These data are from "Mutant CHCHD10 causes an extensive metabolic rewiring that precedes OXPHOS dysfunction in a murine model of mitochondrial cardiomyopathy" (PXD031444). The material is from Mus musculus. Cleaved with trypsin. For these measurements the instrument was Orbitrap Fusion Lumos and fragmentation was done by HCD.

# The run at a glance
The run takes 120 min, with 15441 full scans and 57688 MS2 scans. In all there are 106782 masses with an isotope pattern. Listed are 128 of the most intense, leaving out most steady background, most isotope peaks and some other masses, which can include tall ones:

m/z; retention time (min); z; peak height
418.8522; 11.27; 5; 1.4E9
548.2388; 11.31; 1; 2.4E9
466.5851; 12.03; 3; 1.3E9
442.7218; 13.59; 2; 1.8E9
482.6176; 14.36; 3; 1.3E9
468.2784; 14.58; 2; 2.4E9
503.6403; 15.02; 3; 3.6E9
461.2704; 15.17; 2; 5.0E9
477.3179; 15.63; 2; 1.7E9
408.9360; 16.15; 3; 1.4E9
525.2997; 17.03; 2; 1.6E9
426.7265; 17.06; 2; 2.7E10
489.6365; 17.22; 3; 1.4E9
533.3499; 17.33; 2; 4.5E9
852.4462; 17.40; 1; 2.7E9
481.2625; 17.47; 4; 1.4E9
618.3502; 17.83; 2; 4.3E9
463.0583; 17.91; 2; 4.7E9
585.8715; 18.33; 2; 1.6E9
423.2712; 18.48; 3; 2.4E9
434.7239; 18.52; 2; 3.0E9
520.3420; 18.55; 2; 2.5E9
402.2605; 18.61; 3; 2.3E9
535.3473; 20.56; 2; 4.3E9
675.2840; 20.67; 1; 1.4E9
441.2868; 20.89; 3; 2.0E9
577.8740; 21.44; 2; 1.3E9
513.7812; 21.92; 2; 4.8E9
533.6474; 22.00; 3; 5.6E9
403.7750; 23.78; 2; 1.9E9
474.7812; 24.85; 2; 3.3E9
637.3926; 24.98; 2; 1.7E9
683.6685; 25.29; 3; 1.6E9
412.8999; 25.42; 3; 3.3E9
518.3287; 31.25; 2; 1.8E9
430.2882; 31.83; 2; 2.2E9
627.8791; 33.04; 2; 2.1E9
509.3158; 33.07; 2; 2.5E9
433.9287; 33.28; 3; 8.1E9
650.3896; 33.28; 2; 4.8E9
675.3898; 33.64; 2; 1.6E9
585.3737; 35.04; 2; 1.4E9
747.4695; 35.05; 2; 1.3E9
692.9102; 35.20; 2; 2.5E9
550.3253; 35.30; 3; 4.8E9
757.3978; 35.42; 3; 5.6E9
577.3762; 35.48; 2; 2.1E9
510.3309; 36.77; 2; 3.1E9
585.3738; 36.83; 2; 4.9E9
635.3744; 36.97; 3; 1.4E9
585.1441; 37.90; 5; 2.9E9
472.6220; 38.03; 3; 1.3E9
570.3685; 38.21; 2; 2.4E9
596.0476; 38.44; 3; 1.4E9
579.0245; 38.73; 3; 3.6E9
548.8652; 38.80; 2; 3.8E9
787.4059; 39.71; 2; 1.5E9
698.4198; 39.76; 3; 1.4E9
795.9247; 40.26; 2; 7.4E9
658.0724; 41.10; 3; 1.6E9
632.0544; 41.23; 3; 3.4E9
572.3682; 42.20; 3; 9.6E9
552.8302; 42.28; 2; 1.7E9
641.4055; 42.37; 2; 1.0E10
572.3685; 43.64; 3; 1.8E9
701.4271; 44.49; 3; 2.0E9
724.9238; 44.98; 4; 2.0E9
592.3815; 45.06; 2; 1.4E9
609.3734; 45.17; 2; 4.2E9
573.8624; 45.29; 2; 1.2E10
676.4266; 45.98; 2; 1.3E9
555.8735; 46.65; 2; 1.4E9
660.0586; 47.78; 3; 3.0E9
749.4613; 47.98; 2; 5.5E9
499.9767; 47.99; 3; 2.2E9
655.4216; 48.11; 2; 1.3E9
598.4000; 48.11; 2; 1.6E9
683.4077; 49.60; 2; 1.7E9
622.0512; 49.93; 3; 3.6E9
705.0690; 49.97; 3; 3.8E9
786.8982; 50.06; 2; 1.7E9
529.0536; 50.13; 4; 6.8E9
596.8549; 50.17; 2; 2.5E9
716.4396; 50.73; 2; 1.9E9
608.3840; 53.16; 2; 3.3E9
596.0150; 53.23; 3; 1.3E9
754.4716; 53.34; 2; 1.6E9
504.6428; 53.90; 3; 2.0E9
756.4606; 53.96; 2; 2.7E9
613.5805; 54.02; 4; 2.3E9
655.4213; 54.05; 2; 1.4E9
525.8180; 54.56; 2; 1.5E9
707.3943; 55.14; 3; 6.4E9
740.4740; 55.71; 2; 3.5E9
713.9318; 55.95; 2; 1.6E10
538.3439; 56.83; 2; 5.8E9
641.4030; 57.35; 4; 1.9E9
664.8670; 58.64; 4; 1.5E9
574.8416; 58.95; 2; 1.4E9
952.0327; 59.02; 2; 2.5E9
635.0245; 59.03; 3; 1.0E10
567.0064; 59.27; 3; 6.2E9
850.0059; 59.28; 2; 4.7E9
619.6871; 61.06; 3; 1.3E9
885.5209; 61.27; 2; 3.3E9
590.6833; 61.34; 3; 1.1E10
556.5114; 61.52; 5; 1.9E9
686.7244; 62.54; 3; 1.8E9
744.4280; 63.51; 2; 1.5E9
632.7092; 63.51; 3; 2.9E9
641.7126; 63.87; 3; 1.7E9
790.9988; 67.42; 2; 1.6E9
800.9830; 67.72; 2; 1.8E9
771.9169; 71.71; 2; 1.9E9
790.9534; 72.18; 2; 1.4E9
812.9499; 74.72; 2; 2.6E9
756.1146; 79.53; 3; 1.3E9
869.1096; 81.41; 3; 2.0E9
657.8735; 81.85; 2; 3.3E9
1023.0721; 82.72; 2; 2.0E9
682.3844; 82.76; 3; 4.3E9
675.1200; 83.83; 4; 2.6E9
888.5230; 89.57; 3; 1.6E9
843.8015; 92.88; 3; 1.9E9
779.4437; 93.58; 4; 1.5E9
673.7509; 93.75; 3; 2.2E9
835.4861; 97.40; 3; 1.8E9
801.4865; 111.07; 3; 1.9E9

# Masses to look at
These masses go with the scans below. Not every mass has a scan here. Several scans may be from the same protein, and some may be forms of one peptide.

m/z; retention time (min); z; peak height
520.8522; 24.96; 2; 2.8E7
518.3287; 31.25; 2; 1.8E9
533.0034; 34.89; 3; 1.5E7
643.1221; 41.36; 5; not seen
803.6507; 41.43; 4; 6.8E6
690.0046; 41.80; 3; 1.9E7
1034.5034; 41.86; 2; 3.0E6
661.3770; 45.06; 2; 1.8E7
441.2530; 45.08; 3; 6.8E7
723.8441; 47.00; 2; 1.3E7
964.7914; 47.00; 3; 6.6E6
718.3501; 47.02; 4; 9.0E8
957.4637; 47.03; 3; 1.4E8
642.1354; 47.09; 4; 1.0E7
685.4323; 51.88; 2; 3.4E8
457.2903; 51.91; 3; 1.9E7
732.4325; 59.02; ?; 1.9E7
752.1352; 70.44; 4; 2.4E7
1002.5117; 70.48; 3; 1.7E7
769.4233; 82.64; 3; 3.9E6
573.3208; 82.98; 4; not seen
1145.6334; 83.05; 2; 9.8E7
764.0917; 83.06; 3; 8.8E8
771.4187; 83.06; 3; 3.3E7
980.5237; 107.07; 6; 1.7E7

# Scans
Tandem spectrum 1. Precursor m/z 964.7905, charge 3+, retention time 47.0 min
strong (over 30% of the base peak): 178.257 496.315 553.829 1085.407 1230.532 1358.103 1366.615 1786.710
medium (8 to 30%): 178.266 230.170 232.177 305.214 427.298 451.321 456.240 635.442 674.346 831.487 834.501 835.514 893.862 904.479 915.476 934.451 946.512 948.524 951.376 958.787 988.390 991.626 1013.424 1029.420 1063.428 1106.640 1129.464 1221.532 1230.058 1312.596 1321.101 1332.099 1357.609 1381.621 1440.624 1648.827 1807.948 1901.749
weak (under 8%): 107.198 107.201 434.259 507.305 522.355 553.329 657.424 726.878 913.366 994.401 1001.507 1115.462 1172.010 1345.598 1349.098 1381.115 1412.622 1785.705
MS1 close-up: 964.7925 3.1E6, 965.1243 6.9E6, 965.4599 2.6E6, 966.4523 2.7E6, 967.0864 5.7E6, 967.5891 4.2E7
Annotated peaks: 451.321 is y1, 522.355 is y2, 635.442 is y3, 835.514 is y5, 991.626 is y6, 496.315 is y6 2+, 1106.640 is y7, 553.829 is y7 2+, 726.878 is y10 2+, 1807.948 is y13, 904.479 is y13 2+, 1001.507 is y15 2+, 1230.058 is y18 2+, 434.259 is b1, 1085.407 is b6, 1440.624 is b9, 1786.710 is b12, 893.862 is b12 2+, 1901.749 is b13, 951.376 is b13 2+, 1029.420 is b14 2+, 1129.464 is b16 2+, 1221.532 is b18 2+, 1412.622 is a9, 958.787 is parent-H2O 3+, 305.214 is tag ion
Putative peptide: [TMTpro]-EC[Carbamidomethyl]C[Carbamidomethyl]HGDLLEC[Carbamidomethyl]ADDRAELAK[TMTpro] + a sodium ion in place of a proton (+21.982 Da) (site open)
ID confidence: 90%

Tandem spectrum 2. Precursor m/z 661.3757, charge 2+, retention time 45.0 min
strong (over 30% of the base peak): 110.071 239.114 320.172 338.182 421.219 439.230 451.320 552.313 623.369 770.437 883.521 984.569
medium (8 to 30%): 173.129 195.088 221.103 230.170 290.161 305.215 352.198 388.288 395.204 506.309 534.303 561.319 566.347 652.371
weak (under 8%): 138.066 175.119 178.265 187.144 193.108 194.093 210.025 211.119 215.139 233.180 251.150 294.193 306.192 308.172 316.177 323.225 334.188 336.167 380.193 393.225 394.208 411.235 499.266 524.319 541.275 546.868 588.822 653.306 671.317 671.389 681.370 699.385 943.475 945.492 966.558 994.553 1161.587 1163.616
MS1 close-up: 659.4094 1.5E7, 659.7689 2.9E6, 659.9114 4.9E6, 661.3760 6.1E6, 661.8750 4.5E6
Annotated peaks: 451.320 is y1, 566.347 is y2, 623.369 is y3, 770.437 is y4, 883.521 is y5, 984.569 is y6, 561.319 is y7 2+, 338.182 is b3, 439.230 is b4, 552.313 is b5, 699.385 is b6, 966.558 is y6-H2O, 320.172 is b3-H2O, 421.219 is b4-H2O, 534.303 is b5-H2O, 681.370 is b6-H2O, 173.129 is a2, 411.235 is a4, 524.319 is a5, 671.389 is a6, 652.371 is parent-H2O 2+, 187.144 is internal-TL-CO, 211.119 is internal-HT-CO, 215.139 is internal-TL, 221.103 is internal-HT-H2O, 239.114 is internal-HT, 251.150 is internal-LH, 334.188 is internal-LHT-H2O, 352.198 is internal-LHT, 499.266 is internal-HTLF, 110.071 is immonium H, 305.215 is tag ion
Putative peptide: SLHTLFGDK[TMTpro]
ID confidence: 99%

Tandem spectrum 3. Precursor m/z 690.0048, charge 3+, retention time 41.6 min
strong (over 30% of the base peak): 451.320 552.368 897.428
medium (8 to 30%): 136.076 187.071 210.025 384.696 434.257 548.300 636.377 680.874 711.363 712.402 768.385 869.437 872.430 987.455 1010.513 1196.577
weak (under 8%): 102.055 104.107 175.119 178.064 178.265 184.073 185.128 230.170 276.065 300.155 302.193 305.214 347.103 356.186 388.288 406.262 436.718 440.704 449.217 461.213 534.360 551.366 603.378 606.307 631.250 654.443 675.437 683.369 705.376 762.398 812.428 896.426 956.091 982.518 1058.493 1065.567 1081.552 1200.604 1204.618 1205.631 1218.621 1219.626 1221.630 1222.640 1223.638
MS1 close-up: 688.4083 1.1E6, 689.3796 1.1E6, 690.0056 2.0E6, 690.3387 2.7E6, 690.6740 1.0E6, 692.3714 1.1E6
Annotated peaks: 451.320 is y1, 552.368 is y2, 712.402 is y3, 872.430 is y4, 436.718 is y4 2+, 987.455 is y5, 1058.493 is y6, 434.257 is b1, 548.300 is b2, 711.363 is b3, 768.385 is b4, 897.428 is b5, 1010.513 is b6, 1081.552 is b7, 1196.577 is b8, 534.360 is y2-H2O, 406.262 is a1, 683.369 is a3, 869.437 is a5, 982.518 is a6, 185.128 is internal-LA, 187.071 is internal-GE, 276.065 is internal-DC[Carbamidomethyl], 300.155 is internal-GEL, 347.103 is internal-ADC[Carbamidomethyl], 102.055 is immonium E, 136.076 is immonium Y, 305.214 is tag ion
Putative peptide: [TMTpro]-ENYGELADC[Carbamidomethyl]C[Carbamidomethyl]TK[TMTpro]
ID confidence: 99%

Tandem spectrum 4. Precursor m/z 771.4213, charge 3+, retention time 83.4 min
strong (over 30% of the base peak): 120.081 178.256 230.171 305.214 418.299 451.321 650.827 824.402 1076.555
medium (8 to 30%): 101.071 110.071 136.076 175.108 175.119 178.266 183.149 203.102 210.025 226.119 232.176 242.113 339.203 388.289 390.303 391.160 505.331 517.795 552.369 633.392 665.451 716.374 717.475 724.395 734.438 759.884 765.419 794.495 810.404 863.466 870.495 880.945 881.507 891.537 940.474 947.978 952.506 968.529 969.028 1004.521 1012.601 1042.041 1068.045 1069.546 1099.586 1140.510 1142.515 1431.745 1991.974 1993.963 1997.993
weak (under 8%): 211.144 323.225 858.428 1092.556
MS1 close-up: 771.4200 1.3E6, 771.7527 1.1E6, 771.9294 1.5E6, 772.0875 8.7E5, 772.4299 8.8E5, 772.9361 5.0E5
Annotated peaks: 451.321 is y1, 552.369 is y2, 665.451 is y3, 794.495 is y4, 1012.601 is y6, 1431.745 is y10, 716.374 is y10 2+, 947.978 is y14 2+, 418.299 is b1, 505.331 is b2, 633.392 is b3, 734.438 is b4, 881.507 is b5, 390.303 is a1, 765.419 is parent-H2O 3+, 101.071 is immonium Q, 120.081 is immonium F, 305.214 is tag ion
Putative peptide: [TMTpro]-LSQTFPNADFAEITK[TMTpro] with a sodium ion in place of a proton (+21.982 Da); the site is not settled
ID confidence: 90%

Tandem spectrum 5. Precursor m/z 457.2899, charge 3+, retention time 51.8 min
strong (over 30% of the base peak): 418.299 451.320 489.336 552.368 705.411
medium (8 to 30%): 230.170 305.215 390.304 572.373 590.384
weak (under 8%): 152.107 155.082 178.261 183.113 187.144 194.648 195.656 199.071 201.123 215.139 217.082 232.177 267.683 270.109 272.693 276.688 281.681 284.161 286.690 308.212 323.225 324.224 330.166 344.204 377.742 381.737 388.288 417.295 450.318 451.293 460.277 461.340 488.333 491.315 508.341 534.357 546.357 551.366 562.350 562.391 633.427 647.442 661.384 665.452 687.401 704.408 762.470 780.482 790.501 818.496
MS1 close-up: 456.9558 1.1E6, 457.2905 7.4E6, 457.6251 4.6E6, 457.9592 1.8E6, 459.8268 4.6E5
Annotated peaks: 451.320 is y1, 552.368 is y2, 276.688 is y2 2+, 665.452 is y3, 780.482 is y4, 418.299 is b1, 489.336 is b2, 590.384 is b3, 705.411 is b4, 818.496 is b5, 534.357 is y2-H2O, 267.683 is y2-H2O 2+, 647.442 is y3-H2O, 324.224 is y3-H2O 2+, 762.470 is y4-H2O, 381.737 is y4-H2O 2+, 572.373 is b3-H2O, 687.401 is b4-H2O, 390.304 is a1, 461.340 is a2, 562.391 is a3, 790.501 is a5, 187.144 is internal-LT-CO, 199.071 is internal-TD-H2O, 215.139 is internal-LT, 217.082 is internal-TD, 330.166 is internal-TDL, 305.215 is tag ion
Putative peptide: [TMTpro]-LATDLTK[TMTpro]
ID confidence: 99%

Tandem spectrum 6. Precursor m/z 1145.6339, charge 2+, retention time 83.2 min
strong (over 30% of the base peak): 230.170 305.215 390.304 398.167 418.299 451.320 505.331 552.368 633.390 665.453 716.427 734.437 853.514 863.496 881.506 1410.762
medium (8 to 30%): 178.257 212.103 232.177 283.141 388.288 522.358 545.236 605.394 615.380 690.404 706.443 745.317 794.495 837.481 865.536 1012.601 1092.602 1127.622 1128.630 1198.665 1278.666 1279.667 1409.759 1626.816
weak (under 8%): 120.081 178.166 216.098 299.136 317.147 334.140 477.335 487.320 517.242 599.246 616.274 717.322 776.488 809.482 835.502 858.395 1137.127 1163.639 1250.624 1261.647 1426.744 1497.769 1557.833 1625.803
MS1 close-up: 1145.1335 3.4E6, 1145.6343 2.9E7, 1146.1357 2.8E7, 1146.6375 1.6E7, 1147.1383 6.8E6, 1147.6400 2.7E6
Compared with scan 4, this peptide measures about 21.99 Da lighter. The peaks in common include that scan's b3, b4, b5, y1, y2, y3, y4 and y6. Moved by the same mass: that scan's y10 to 1409.759.
Annotated peaks: 451.320 is y1, 552.368 is y2, 665.453 is y3, 794.495 is y4, 865.536 is y5, 1012.601 is y6, 1127.622 is y7, 1198.665 is y8, 1409.759 is y10, 418.299 is b1, 505.331 is b2, 633.390 is b3, 734.437 is b4, 881.506 is b5, 1092.602 is b7, 1163.639 is b8, 1278.666 is b9, 1625.803 is b12, 776.488 is y4-H2O, 487.320 is b2-H2O, 615.380 is b3-H2O, 716.427 is b4-H2O, 863.496 is b5-H2O, 1261.647 is b9-NH3, 390.304 is a1, 477.335 is a2, 605.394 is a3, 706.443 is a4, 853.514 is a5, 1137.127 is parent-NH3 2+, 212.103 is internal-PN, 216.098 is internal-SQ, 283.141 is internal-PNA, 299.136 is internal-SQT-H2O, 317.147 is internal-SQT, 334.140 is internal-ADF, 398.167 is internal-PNAD, 545.236 is internal-PNADF, 616.274 is internal-PNADFA, 120.081 is immonium F, 305.215 is tag ion, 1128.630 is y7 iso1, 1279.667 is b9 iso1, 1410.762 is y10 iso1
Putative peptide: [TMTpro]-LSQTFPNADFAEITK[TMTpro]
ID confidence: 99%

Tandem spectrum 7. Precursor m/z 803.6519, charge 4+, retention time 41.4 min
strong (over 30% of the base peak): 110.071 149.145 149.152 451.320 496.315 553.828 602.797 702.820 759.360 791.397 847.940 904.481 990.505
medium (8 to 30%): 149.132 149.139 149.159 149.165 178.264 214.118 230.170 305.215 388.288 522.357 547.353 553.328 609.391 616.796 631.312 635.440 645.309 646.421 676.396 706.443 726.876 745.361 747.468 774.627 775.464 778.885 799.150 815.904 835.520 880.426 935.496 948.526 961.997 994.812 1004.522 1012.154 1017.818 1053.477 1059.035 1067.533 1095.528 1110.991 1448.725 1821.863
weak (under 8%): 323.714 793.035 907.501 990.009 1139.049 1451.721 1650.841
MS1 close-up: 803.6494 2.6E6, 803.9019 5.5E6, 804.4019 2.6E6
Against scan 1, the neutral mass is about 319.23 Da heavier. Shared peaks include that scan's y1, y2, y3, y5, y6 2+, y7 2+, y10 2+ and y13 2+. Moved by the same mass, divided by the ion's charge: scan 1's b12 2+ to 1053.477 (b15 2+ here), b13 2+ to 1110.991 (b16 2+ here).
Annotated peaks: 451.320 is y1, 522.357 is y2, 635.440 is y3, 835.520 is y5, 496.315 is y6 2+, 553.828 is y7 2+, 726.876 is y10 2+, 791.397 is y11 2+, 847.940 is y12 2+, 904.481 is y13 2+, 961.997 is y14 2+, 990.505 is y15 2+, 1059.035 is y16 2+, 1139.049 is y17 2+, 778.885 is y21 4+, 214.118 is b2, 646.421 is b3, 323.714 is b3 2+, 775.464 is b4, 935.496 is b5, 1095.528 is b6, 616.796 is b7 2+, 645.309 is b8 2+, 702.820 is b9 2+, 759.360 is b10 2+, 815.904 is b11 2+, 880.426 is b12 2+, 1053.477 is b15 2+, 1110.991 is b16 2+, 793.035 is b17 3+, 747.468 is a4, 907.501 is a5, 1067.533 is a6, 799.150 is parent-H2O 4+, 547.353 is internal-NK[TMTpro], 676.396 is internal-NK[TMTpro]E, 110.071 is immonium H, 305.215 is tag ion
Putative peptide: VNK[TMTpro]EC[Carbamidomethyl]C[Carbamidomethyl]HGDLLEC[Carbamidomethyl]ADDRAELAK[TMTpro]
ID confidence: 99%

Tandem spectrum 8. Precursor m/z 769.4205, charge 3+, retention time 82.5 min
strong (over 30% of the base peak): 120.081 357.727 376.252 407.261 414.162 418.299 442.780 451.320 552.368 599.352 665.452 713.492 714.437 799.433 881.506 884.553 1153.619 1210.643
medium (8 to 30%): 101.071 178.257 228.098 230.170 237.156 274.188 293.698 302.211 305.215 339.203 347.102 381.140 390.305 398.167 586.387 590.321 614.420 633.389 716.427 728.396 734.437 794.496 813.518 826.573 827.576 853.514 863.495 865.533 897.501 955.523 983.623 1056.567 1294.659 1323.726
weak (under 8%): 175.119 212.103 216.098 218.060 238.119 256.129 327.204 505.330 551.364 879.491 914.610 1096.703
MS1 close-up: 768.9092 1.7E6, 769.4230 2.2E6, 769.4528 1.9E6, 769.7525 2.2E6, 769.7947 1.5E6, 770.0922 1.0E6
Against scan 6, the neutral mass is about 15.99 Da heavier. The peaks in common include scan 6's b3, b4, b5, y1, y2, y3, y4 and y5. Shifted by that mass: scan 6's b9 to 1294.659.
Annotated peaks: 451.320 is y1, 552.368 is y2, 665.452 is y3, 794.496 is y4, 865.533 is y5, 418.299 is b1, 505.330 is b2, 633.389 is b3, 734.437 is b4, 881.506 is b5, 1294.659 is b9, 716.427 is b4-H2O, 863.495 is b5-H2O, 390.305 is a1, 853.514 is a5, 414.162 is internal-P[Oxidation]NAD, 101.071 is immonium Q, 120.081 is immonium F, 305.215 is tag ion
Putative peptide: [TMTpro]-LSQTFP[Oxidation]NADFAEITK[TMTpro]
ID confidence: 70%
Close rivals: another sequence or form (30%)

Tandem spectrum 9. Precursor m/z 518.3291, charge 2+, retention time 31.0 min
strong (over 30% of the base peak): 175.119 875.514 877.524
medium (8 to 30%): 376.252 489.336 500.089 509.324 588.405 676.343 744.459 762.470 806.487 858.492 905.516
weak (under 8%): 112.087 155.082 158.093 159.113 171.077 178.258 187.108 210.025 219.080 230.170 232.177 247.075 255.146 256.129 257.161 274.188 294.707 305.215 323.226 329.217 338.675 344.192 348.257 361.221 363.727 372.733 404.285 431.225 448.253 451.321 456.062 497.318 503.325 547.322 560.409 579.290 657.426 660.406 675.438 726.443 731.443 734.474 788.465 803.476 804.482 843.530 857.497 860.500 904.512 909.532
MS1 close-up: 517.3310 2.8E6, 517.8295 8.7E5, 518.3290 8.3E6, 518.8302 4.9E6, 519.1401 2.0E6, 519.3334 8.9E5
Annotated peaks: 175.119 is y1, 274.188 is y2, 361.221 is y3, 448.253 is y4, 547.322 is y5, 660.406 is y6, 376.252 is b1, 489.336 is b2, 588.405 is b3, 675.438 is b4, 762.470 is b5, 158.093 is y1-NH3, 257.161 is y2-NH3, 344.192 is y3-NH3, 431.225 is y4-NH3, 657.426 is b4-H2O, 744.459 is b5-H2O, 843.530 is b6-H2O, 348.257 is a1, 560.409 is a3, 734.474 is a5, 509.324 is parent-H2O 2+, 112.087 is immonium R-NH3, 305.215 is tag ion
Putative peptide: [TMTpro]-ALVSSVR
ID confidence: 99%

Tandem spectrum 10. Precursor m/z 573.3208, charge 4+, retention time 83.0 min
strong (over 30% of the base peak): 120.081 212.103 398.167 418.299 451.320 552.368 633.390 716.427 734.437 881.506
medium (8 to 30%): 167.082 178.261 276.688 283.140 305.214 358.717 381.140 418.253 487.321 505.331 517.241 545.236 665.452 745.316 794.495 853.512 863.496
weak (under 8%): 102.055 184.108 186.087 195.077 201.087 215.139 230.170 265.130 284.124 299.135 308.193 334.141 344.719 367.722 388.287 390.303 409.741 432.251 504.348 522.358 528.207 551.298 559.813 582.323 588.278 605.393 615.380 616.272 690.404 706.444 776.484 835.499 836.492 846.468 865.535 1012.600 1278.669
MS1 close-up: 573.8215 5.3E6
Same neutral mass as scan 6, at another charge and at about the same time. Shared peaks include that scan's b5, b9, y1, y2, y3, y4, y5 and y6.
Annotated peaks: 451.320 is y1, 552.368 is y2, 276.688 is y2 2+, 665.452 is y3, 794.495 is y4, 865.535 is y5, 1012.600 is y6, 418.299 is b1, 505.331 is b2, 633.390 is b3, 734.437 is b4, 881.506 is b5, 1278.669 is b9, 776.484 is y4-H2O, 487.321 is b2-H2O, 615.380 is b3-H2O, 716.427 is b4-H2O, 863.496 is b5-H2O, 390.303 is a1, 605.393 is a3, 706.444 is a4, 853.512 is a5, 184.108 is internal-PN-CO, 186.087 is internal-NA, 201.087 is internal-AE, 212.103 is internal-PN, 215.139 is internal-IT, 283.140 is internal-PNA, 334.141 is internal-ADF, 398.167 is internal-PNAD, 545.236 is internal-PNADF, 616.272 is internal-PNADFA, 102.055 is immonium E, 120.081 is immonium F, 305.214 is tag ion
Putative peptide: [TMTpro]-LSQTFPNADFAEITK[TMTpro]
ID confidence: 99%

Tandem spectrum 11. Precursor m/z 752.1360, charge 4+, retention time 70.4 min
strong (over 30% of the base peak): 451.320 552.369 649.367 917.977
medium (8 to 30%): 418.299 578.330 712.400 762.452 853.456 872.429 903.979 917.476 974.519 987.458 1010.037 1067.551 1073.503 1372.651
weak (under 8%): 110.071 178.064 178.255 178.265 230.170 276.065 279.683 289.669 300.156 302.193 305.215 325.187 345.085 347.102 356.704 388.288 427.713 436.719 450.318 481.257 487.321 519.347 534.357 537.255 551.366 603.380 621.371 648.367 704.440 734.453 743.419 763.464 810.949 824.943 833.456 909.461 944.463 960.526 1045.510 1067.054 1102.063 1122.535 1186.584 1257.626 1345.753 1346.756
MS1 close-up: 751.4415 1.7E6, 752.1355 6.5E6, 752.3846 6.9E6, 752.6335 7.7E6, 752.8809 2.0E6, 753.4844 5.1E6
Relative to scan 3, the neutral mass is about 937.52 Da heavier. Shared peaks include that scan's y1, y2, y3, y4, y4 2+ and y5.
Annotated peaks: 451.320 is y1, 552.369 is y2, 712.400 is y3, 356.704 is y3 2+, 872.429 is y4, 436.719 is y4 2+, 987.458 is y5, 1122.535 is y16 2+, 418.299 is b1, 578.330 is b2, 649.367 is b3, 762.452 is b4, 743.419 is b10 2+, 824.943 is b11 2+, 853.456 is b12 2+, 917.977 is b13 2+, 974.519 is b14 2+, 1010.037 is b15 2+, 1067.551 is b16 2+, 534.357 is y2-H2O, 427.713 is y4-H2O 2+, 909.461 is b13-NH3 2+, 621.371 is a3, 734.453 is a4, 276.065 is internal-DC[Carbamidomethyl], 300.156 is internal-GEL, 325.187 is internal-IPN, 347.102 is internal-ADC[Carbamidomethyl], 305.215 is tag ion
Putative peptide: [TMTpro]-LC[Carbamidomethyl]AIPNLRENYGELADC[Carbamidomethyl]C[Carbamidomethyl]TK[TMTpro]
ID confidence: 99%

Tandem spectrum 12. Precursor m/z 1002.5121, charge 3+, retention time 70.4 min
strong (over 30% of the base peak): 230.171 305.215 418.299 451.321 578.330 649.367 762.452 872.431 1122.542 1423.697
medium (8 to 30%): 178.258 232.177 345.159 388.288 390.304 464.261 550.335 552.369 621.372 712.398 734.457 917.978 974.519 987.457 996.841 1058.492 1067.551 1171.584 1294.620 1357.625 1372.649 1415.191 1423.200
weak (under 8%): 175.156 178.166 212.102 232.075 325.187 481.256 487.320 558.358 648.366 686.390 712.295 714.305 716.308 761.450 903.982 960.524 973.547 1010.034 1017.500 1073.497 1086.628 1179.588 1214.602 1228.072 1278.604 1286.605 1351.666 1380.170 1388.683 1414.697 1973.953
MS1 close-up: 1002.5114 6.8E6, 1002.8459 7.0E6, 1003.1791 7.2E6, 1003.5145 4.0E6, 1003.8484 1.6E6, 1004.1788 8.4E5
The same neutral mass as scan 11, in a different charge state and at about the same time. Shared peaks include scan 11's b15 2+, b16 2+, y1, y2, y3, y4, y5 and y16 2+.
Annotated peaks: 451.321 is y1, 552.369 is y2, 712.398 is y3, 872.431 is y4, 987.457 is y5, 1058.492 is y6, 1171.584 is y7, 1122.542 is y16 2+, 1214.602 is y18 2+, 1294.620 is y19 2+, 418.299 is b1, 578.330 is b2, 649.367 is b3, 762.452 is b4, 973.547 is b6, 1086.628 is b7, 686.390 is b9 2+, 917.978 is b13 2+, 974.519 is b14 2+, 1010.034 is b15 2+, 1067.551 is b16 2+, 390.304 is a1, 550.335 is a2, 621.372 is a3, 734.457 is a4, 996.841 is parent-NH3 3+, 212.102 is internal-PN, 232.075 is internal-C[Carbamidomethyl]A, 325.187 is internal-IPN, 345.159 is internal-C[Carbamidomethyl]AI, 305.215 is tag ion
Putative peptide: [TMTpro]-LC[Carbamidomethyl]AIPNLRENYGELADC[Carbamidomethyl]C[Carbamidomethyl]TK[TMTpro]
ID confidence: 99%

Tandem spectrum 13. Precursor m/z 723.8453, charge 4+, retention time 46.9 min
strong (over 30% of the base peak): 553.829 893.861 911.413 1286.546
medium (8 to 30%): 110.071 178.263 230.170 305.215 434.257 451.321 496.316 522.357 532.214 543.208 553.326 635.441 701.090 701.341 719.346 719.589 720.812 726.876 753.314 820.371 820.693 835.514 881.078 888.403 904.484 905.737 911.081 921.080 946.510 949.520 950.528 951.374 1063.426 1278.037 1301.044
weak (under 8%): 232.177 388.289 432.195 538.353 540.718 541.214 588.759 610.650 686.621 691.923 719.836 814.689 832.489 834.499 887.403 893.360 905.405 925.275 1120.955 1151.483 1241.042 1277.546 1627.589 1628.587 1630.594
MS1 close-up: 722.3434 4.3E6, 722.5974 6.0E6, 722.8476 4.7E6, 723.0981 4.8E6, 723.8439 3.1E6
The same neutral mass and time as scan 1, whose b13 2+, y2, y3, y5, y6 2+, y7 2+, y10 2+ and y13 2+ are here too. So this is probably the same peptide, although on its own this scan gives no match.
Annotated peaks: no ion series assigned
Putative peptide: unknown

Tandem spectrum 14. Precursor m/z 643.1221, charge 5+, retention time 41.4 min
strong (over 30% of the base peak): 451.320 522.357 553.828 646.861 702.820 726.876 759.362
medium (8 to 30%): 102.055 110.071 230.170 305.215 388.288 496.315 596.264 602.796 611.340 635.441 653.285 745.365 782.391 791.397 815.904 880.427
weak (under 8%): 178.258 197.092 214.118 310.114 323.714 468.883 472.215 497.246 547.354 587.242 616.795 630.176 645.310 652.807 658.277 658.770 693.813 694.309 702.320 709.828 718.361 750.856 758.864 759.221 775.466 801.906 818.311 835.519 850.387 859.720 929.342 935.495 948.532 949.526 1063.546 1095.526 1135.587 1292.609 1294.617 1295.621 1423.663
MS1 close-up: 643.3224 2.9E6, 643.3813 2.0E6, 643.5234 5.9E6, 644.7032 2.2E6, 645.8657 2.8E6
The same neutral mass as scan 7, in a different charge state and at about the same time. The peaks in common include scan 7's y1, y2, y3, y5, y6 2+, y7 2+, y10 2+ and y11 2+.
Annotated peaks: 451.320 is y1, 522.357 is y2, 635.441 is y3, 835.519 is y5, 496.315 is y6 2+, 553.828 is y7 2+, 611.340 is y8 2+, 646.861 is y9 2+, 726.876 is y10 2+, 791.397 is y11 2+, 214.118 is b2, 323.714 is b3 2+, 775.466 is b4, 935.495 is b5, 1095.526 is b6, 616.795 is b7 2+, 645.310 is b8 2+, 702.820 is b9 2+, 468.883 is b9 3+, 759.362 is b10 2+, 815.904 is b11 2+, 880.427 is b12 2+, 859.720 is b19 3+, 718.361 is y10-NH3 2+, 782.391 is y11-H2O 2+, 197.092 is b2-NH3, 693.813 is b9-H2O 2+, 694.309 is b9-NH3 2+, 310.114 is internal-HGD, 472.215 is internal-DRAE, 547.354 is internal-NK[TMTpro], 102.055 is immonium E, 110.071 is immonium H, 305.215 is tag ion
Putative peptide: VNK[TMTpro]EC[Carbamidomethyl]C[Carbamidomethyl]HGDLLEC[Carbamidomethyl]ADDRAELAK[TMTpro]
ID confidence: 99%

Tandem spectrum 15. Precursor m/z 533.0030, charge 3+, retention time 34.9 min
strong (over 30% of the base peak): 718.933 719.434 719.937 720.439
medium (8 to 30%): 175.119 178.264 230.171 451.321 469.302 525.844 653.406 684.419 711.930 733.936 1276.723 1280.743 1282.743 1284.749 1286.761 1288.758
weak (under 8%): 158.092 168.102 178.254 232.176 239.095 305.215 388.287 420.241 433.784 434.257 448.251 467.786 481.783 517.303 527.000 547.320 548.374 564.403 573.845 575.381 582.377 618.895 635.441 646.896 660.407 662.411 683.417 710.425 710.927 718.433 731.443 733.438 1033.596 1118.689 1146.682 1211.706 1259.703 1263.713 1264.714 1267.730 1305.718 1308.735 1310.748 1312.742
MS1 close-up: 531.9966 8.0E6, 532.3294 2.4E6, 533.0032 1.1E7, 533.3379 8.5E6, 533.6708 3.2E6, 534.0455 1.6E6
Relative to scan 9, the neutral mass is about 561.34 Da heavier. Recurring here: that scan's y1, y4, y5 and y6.
Annotated peaks: 175.119 is y1, 448.251 is y4, 547.320 is y5, 660.407 is y6, 731.443 is y7, 582.377 is y8 2+, 434.257 is b1, 433.784 is b2 2+, 469.302 is b3 2+, 525.844 is b4 2+, 575.381 is b5 2+, 618.895 is b6 2+, 662.411 is b7 2+, 158.092 is y1-NH3, 653.406 is b7-H2O 2+, 527.000 is parent-H2O 3+, 305.215 is tag ion
Putative peptide: [TMTpro]-EK[TMTpro]ALVSSVR
ID confidence: 99%

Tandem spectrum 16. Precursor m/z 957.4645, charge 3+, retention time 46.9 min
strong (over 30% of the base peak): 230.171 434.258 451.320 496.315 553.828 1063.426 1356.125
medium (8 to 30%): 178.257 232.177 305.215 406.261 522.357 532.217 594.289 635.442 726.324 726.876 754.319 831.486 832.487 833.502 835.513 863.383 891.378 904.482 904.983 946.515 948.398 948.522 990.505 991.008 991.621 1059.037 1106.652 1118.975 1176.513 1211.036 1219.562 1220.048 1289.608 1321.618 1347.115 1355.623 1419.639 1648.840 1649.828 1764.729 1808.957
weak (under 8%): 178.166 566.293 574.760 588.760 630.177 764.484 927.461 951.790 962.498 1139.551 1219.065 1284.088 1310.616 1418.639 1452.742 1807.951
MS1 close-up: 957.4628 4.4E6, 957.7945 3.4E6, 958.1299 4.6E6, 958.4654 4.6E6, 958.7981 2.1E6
Compared with scan 1, the neutral mass is about 21.98 Da lighter. The peaks in common include scan 1's y3, y6, y6 2+, y7, y7 2+, y10 2+, y13 and y13 2+. Moved by the same mass, divided by the ion's charge: that scan's b6 to 1063.426, b9 to 1418.639, b12 to 1764.729, y15 2+ to 990.505, y18 2+ to 1219.065.
Annotated peaks: 451.320 is y1, 522.357 is y2, 635.442 is y3, 764.484 is y4, 991.621 is y6, 496.315 is y6 2+, 1106.652 is y7, 553.828 is y7 2+, 1452.742 is y10, 726.876 is y10 2+, 1807.951 is y13, 904.482 is y13 2+, 990.505 is y15 2+, 1059.037 is y16 2+, 1219.065 is y18 2+, 434.258 is b1, 594.289 is b2, 754.319 is b3, 891.378 is b4, 948.398 is b5, 1063.426 is b6, 532.217 is b6 2+, 1176.513 is b7, 588.760 is b7 2+, 1418.639 is b9, 1764.729 is b12, 406.261 is a1, 566.293 is a2, 726.324 is a3, 863.383 is a4, 951.790 is parent-NH3 3+, 305.215 is tag ion, 904.983 is y13 2+ iso1, 991.008 is y15 2+ iso1, 1219.562 is y18 2+ iso1, 1419.639 is b9 iso1, 1808.957 is y13 iso1
Putative peptide: [TMTpro]-EC[Carbamidomethyl]C[Carbamidomethyl]HGDLLEC[Carbamidomethyl]ADDRAELAK[TMTpro]
ID confidence: 99%

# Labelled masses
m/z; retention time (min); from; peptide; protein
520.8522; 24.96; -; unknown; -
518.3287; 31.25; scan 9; [TMTpro]-ALVSSVR; Alb
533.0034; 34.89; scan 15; [TMTpro]-EK[TMTpro]ALVSSVR; Alb
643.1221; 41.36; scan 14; VNK[TMTpro]EC[Carbamidomethyl]C[Carbamidomethyl]HGDLLEC[Carbamidomethyl]ADDRAELAK[TMTpro]; Alb
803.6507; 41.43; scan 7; VNK[TMTpro]EC[Carbamidomethyl]C[Carbamidomethyl]HGDLLEC[Carbamidomethyl]ADDRAELAK[TMTpro]; Alb
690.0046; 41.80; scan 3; [TMTpro]-ENYGELADC[Carbamidomethyl]C[Carbamidomethyl]TK[TMTpro]; Alb
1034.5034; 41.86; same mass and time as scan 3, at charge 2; [TMTpro]-ENYGELADC[Carbamidomethyl]C[Carbamidomethyl]TK[TMTpro]; Alb
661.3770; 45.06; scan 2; SLHTLFGDK[TMTpro]; Alb
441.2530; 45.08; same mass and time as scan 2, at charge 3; SLHTLFGDK[TMTpro]; Alb
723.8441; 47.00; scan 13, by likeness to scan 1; [TMTpro]-EC[Carbamidomethyl]C[Carbamidomethyl]HGDLLEC[Carbamidomethyl]ADDRAELAK[TMTpro] plus a sodium ion in place of a proton (+21.982 Da), site not determined; Alb
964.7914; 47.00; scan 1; [TMTpro]-EC[Carbamidomethyl]C[Carbamidomethyl]HGDLLEC[Carbamidomethyl]ADDRAELAK[TMTpro] with a sodium ion in place of a proton (+21.982 Da) (unlocalised); Alb
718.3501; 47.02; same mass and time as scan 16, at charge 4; [TMTpro]-EC[Carbamidomethyl]C[Carbamidomethyl]HGDLLEC[Carbamidomethyl]ADDRAELAK[TMTpro]; Alb
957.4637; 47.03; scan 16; [TMTpro]-EC[Carbamidomethyl]C[Carbamidomethyl]HGDLLEC[Carbamidomethyl]ADDRAELAK[TMTpro]; Alb
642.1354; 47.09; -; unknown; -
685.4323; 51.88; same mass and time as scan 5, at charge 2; [TMTpro]-LATDLTK[TMTpro]; Alb
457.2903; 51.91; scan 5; [TMTpro]-LATDLTK[TMTpro]; Alb
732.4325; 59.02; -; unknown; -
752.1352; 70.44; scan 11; [TMTpro]-LC[Carbamidomethyl]AIPNLRENYGELADC[Carbamidomethyl]C[Carbamidomethyl]TK[TMTpro]; Alb
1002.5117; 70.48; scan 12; [TMTpro]-LC[Carbamidomethyl]AIPNLRENYGELADC[Carbamidomethyl]C[Carbamidomethyl]TK[TMTpro]; Alb
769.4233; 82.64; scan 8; [TMTpro]-LSQTFP[Oxidation]NADFAEITK[TMTpro] (uncertain); Alb, if the peptide is right
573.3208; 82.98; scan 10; [TMTpro]-LSQTFPNADFAEITK[TMTpro]; Alb
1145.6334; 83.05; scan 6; [TMTpro]-LSQTFPNADFAEITK[TMTpro]; Alb
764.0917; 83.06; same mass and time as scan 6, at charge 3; [TMTpro]-LSQTFPNADFAEITK[TMTpro]; Alb
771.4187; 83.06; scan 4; [TMTpro]-LSQTFPNADFAEITK[TMTpro], carrying a sodium ion in place of a proton (+21.982 Da) at an undetermined site; Alb
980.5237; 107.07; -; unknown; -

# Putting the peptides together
- Scans 1, 2, 3, 4, 5, 6, 7, 9, 10, 11, 12, 14, 15 and 16: 9 peptides of Albumin (Alb, P07724). These scans cover residues 89-117, 211-219 and 243-286 of its 608 residues. Scan 8 may belong here too.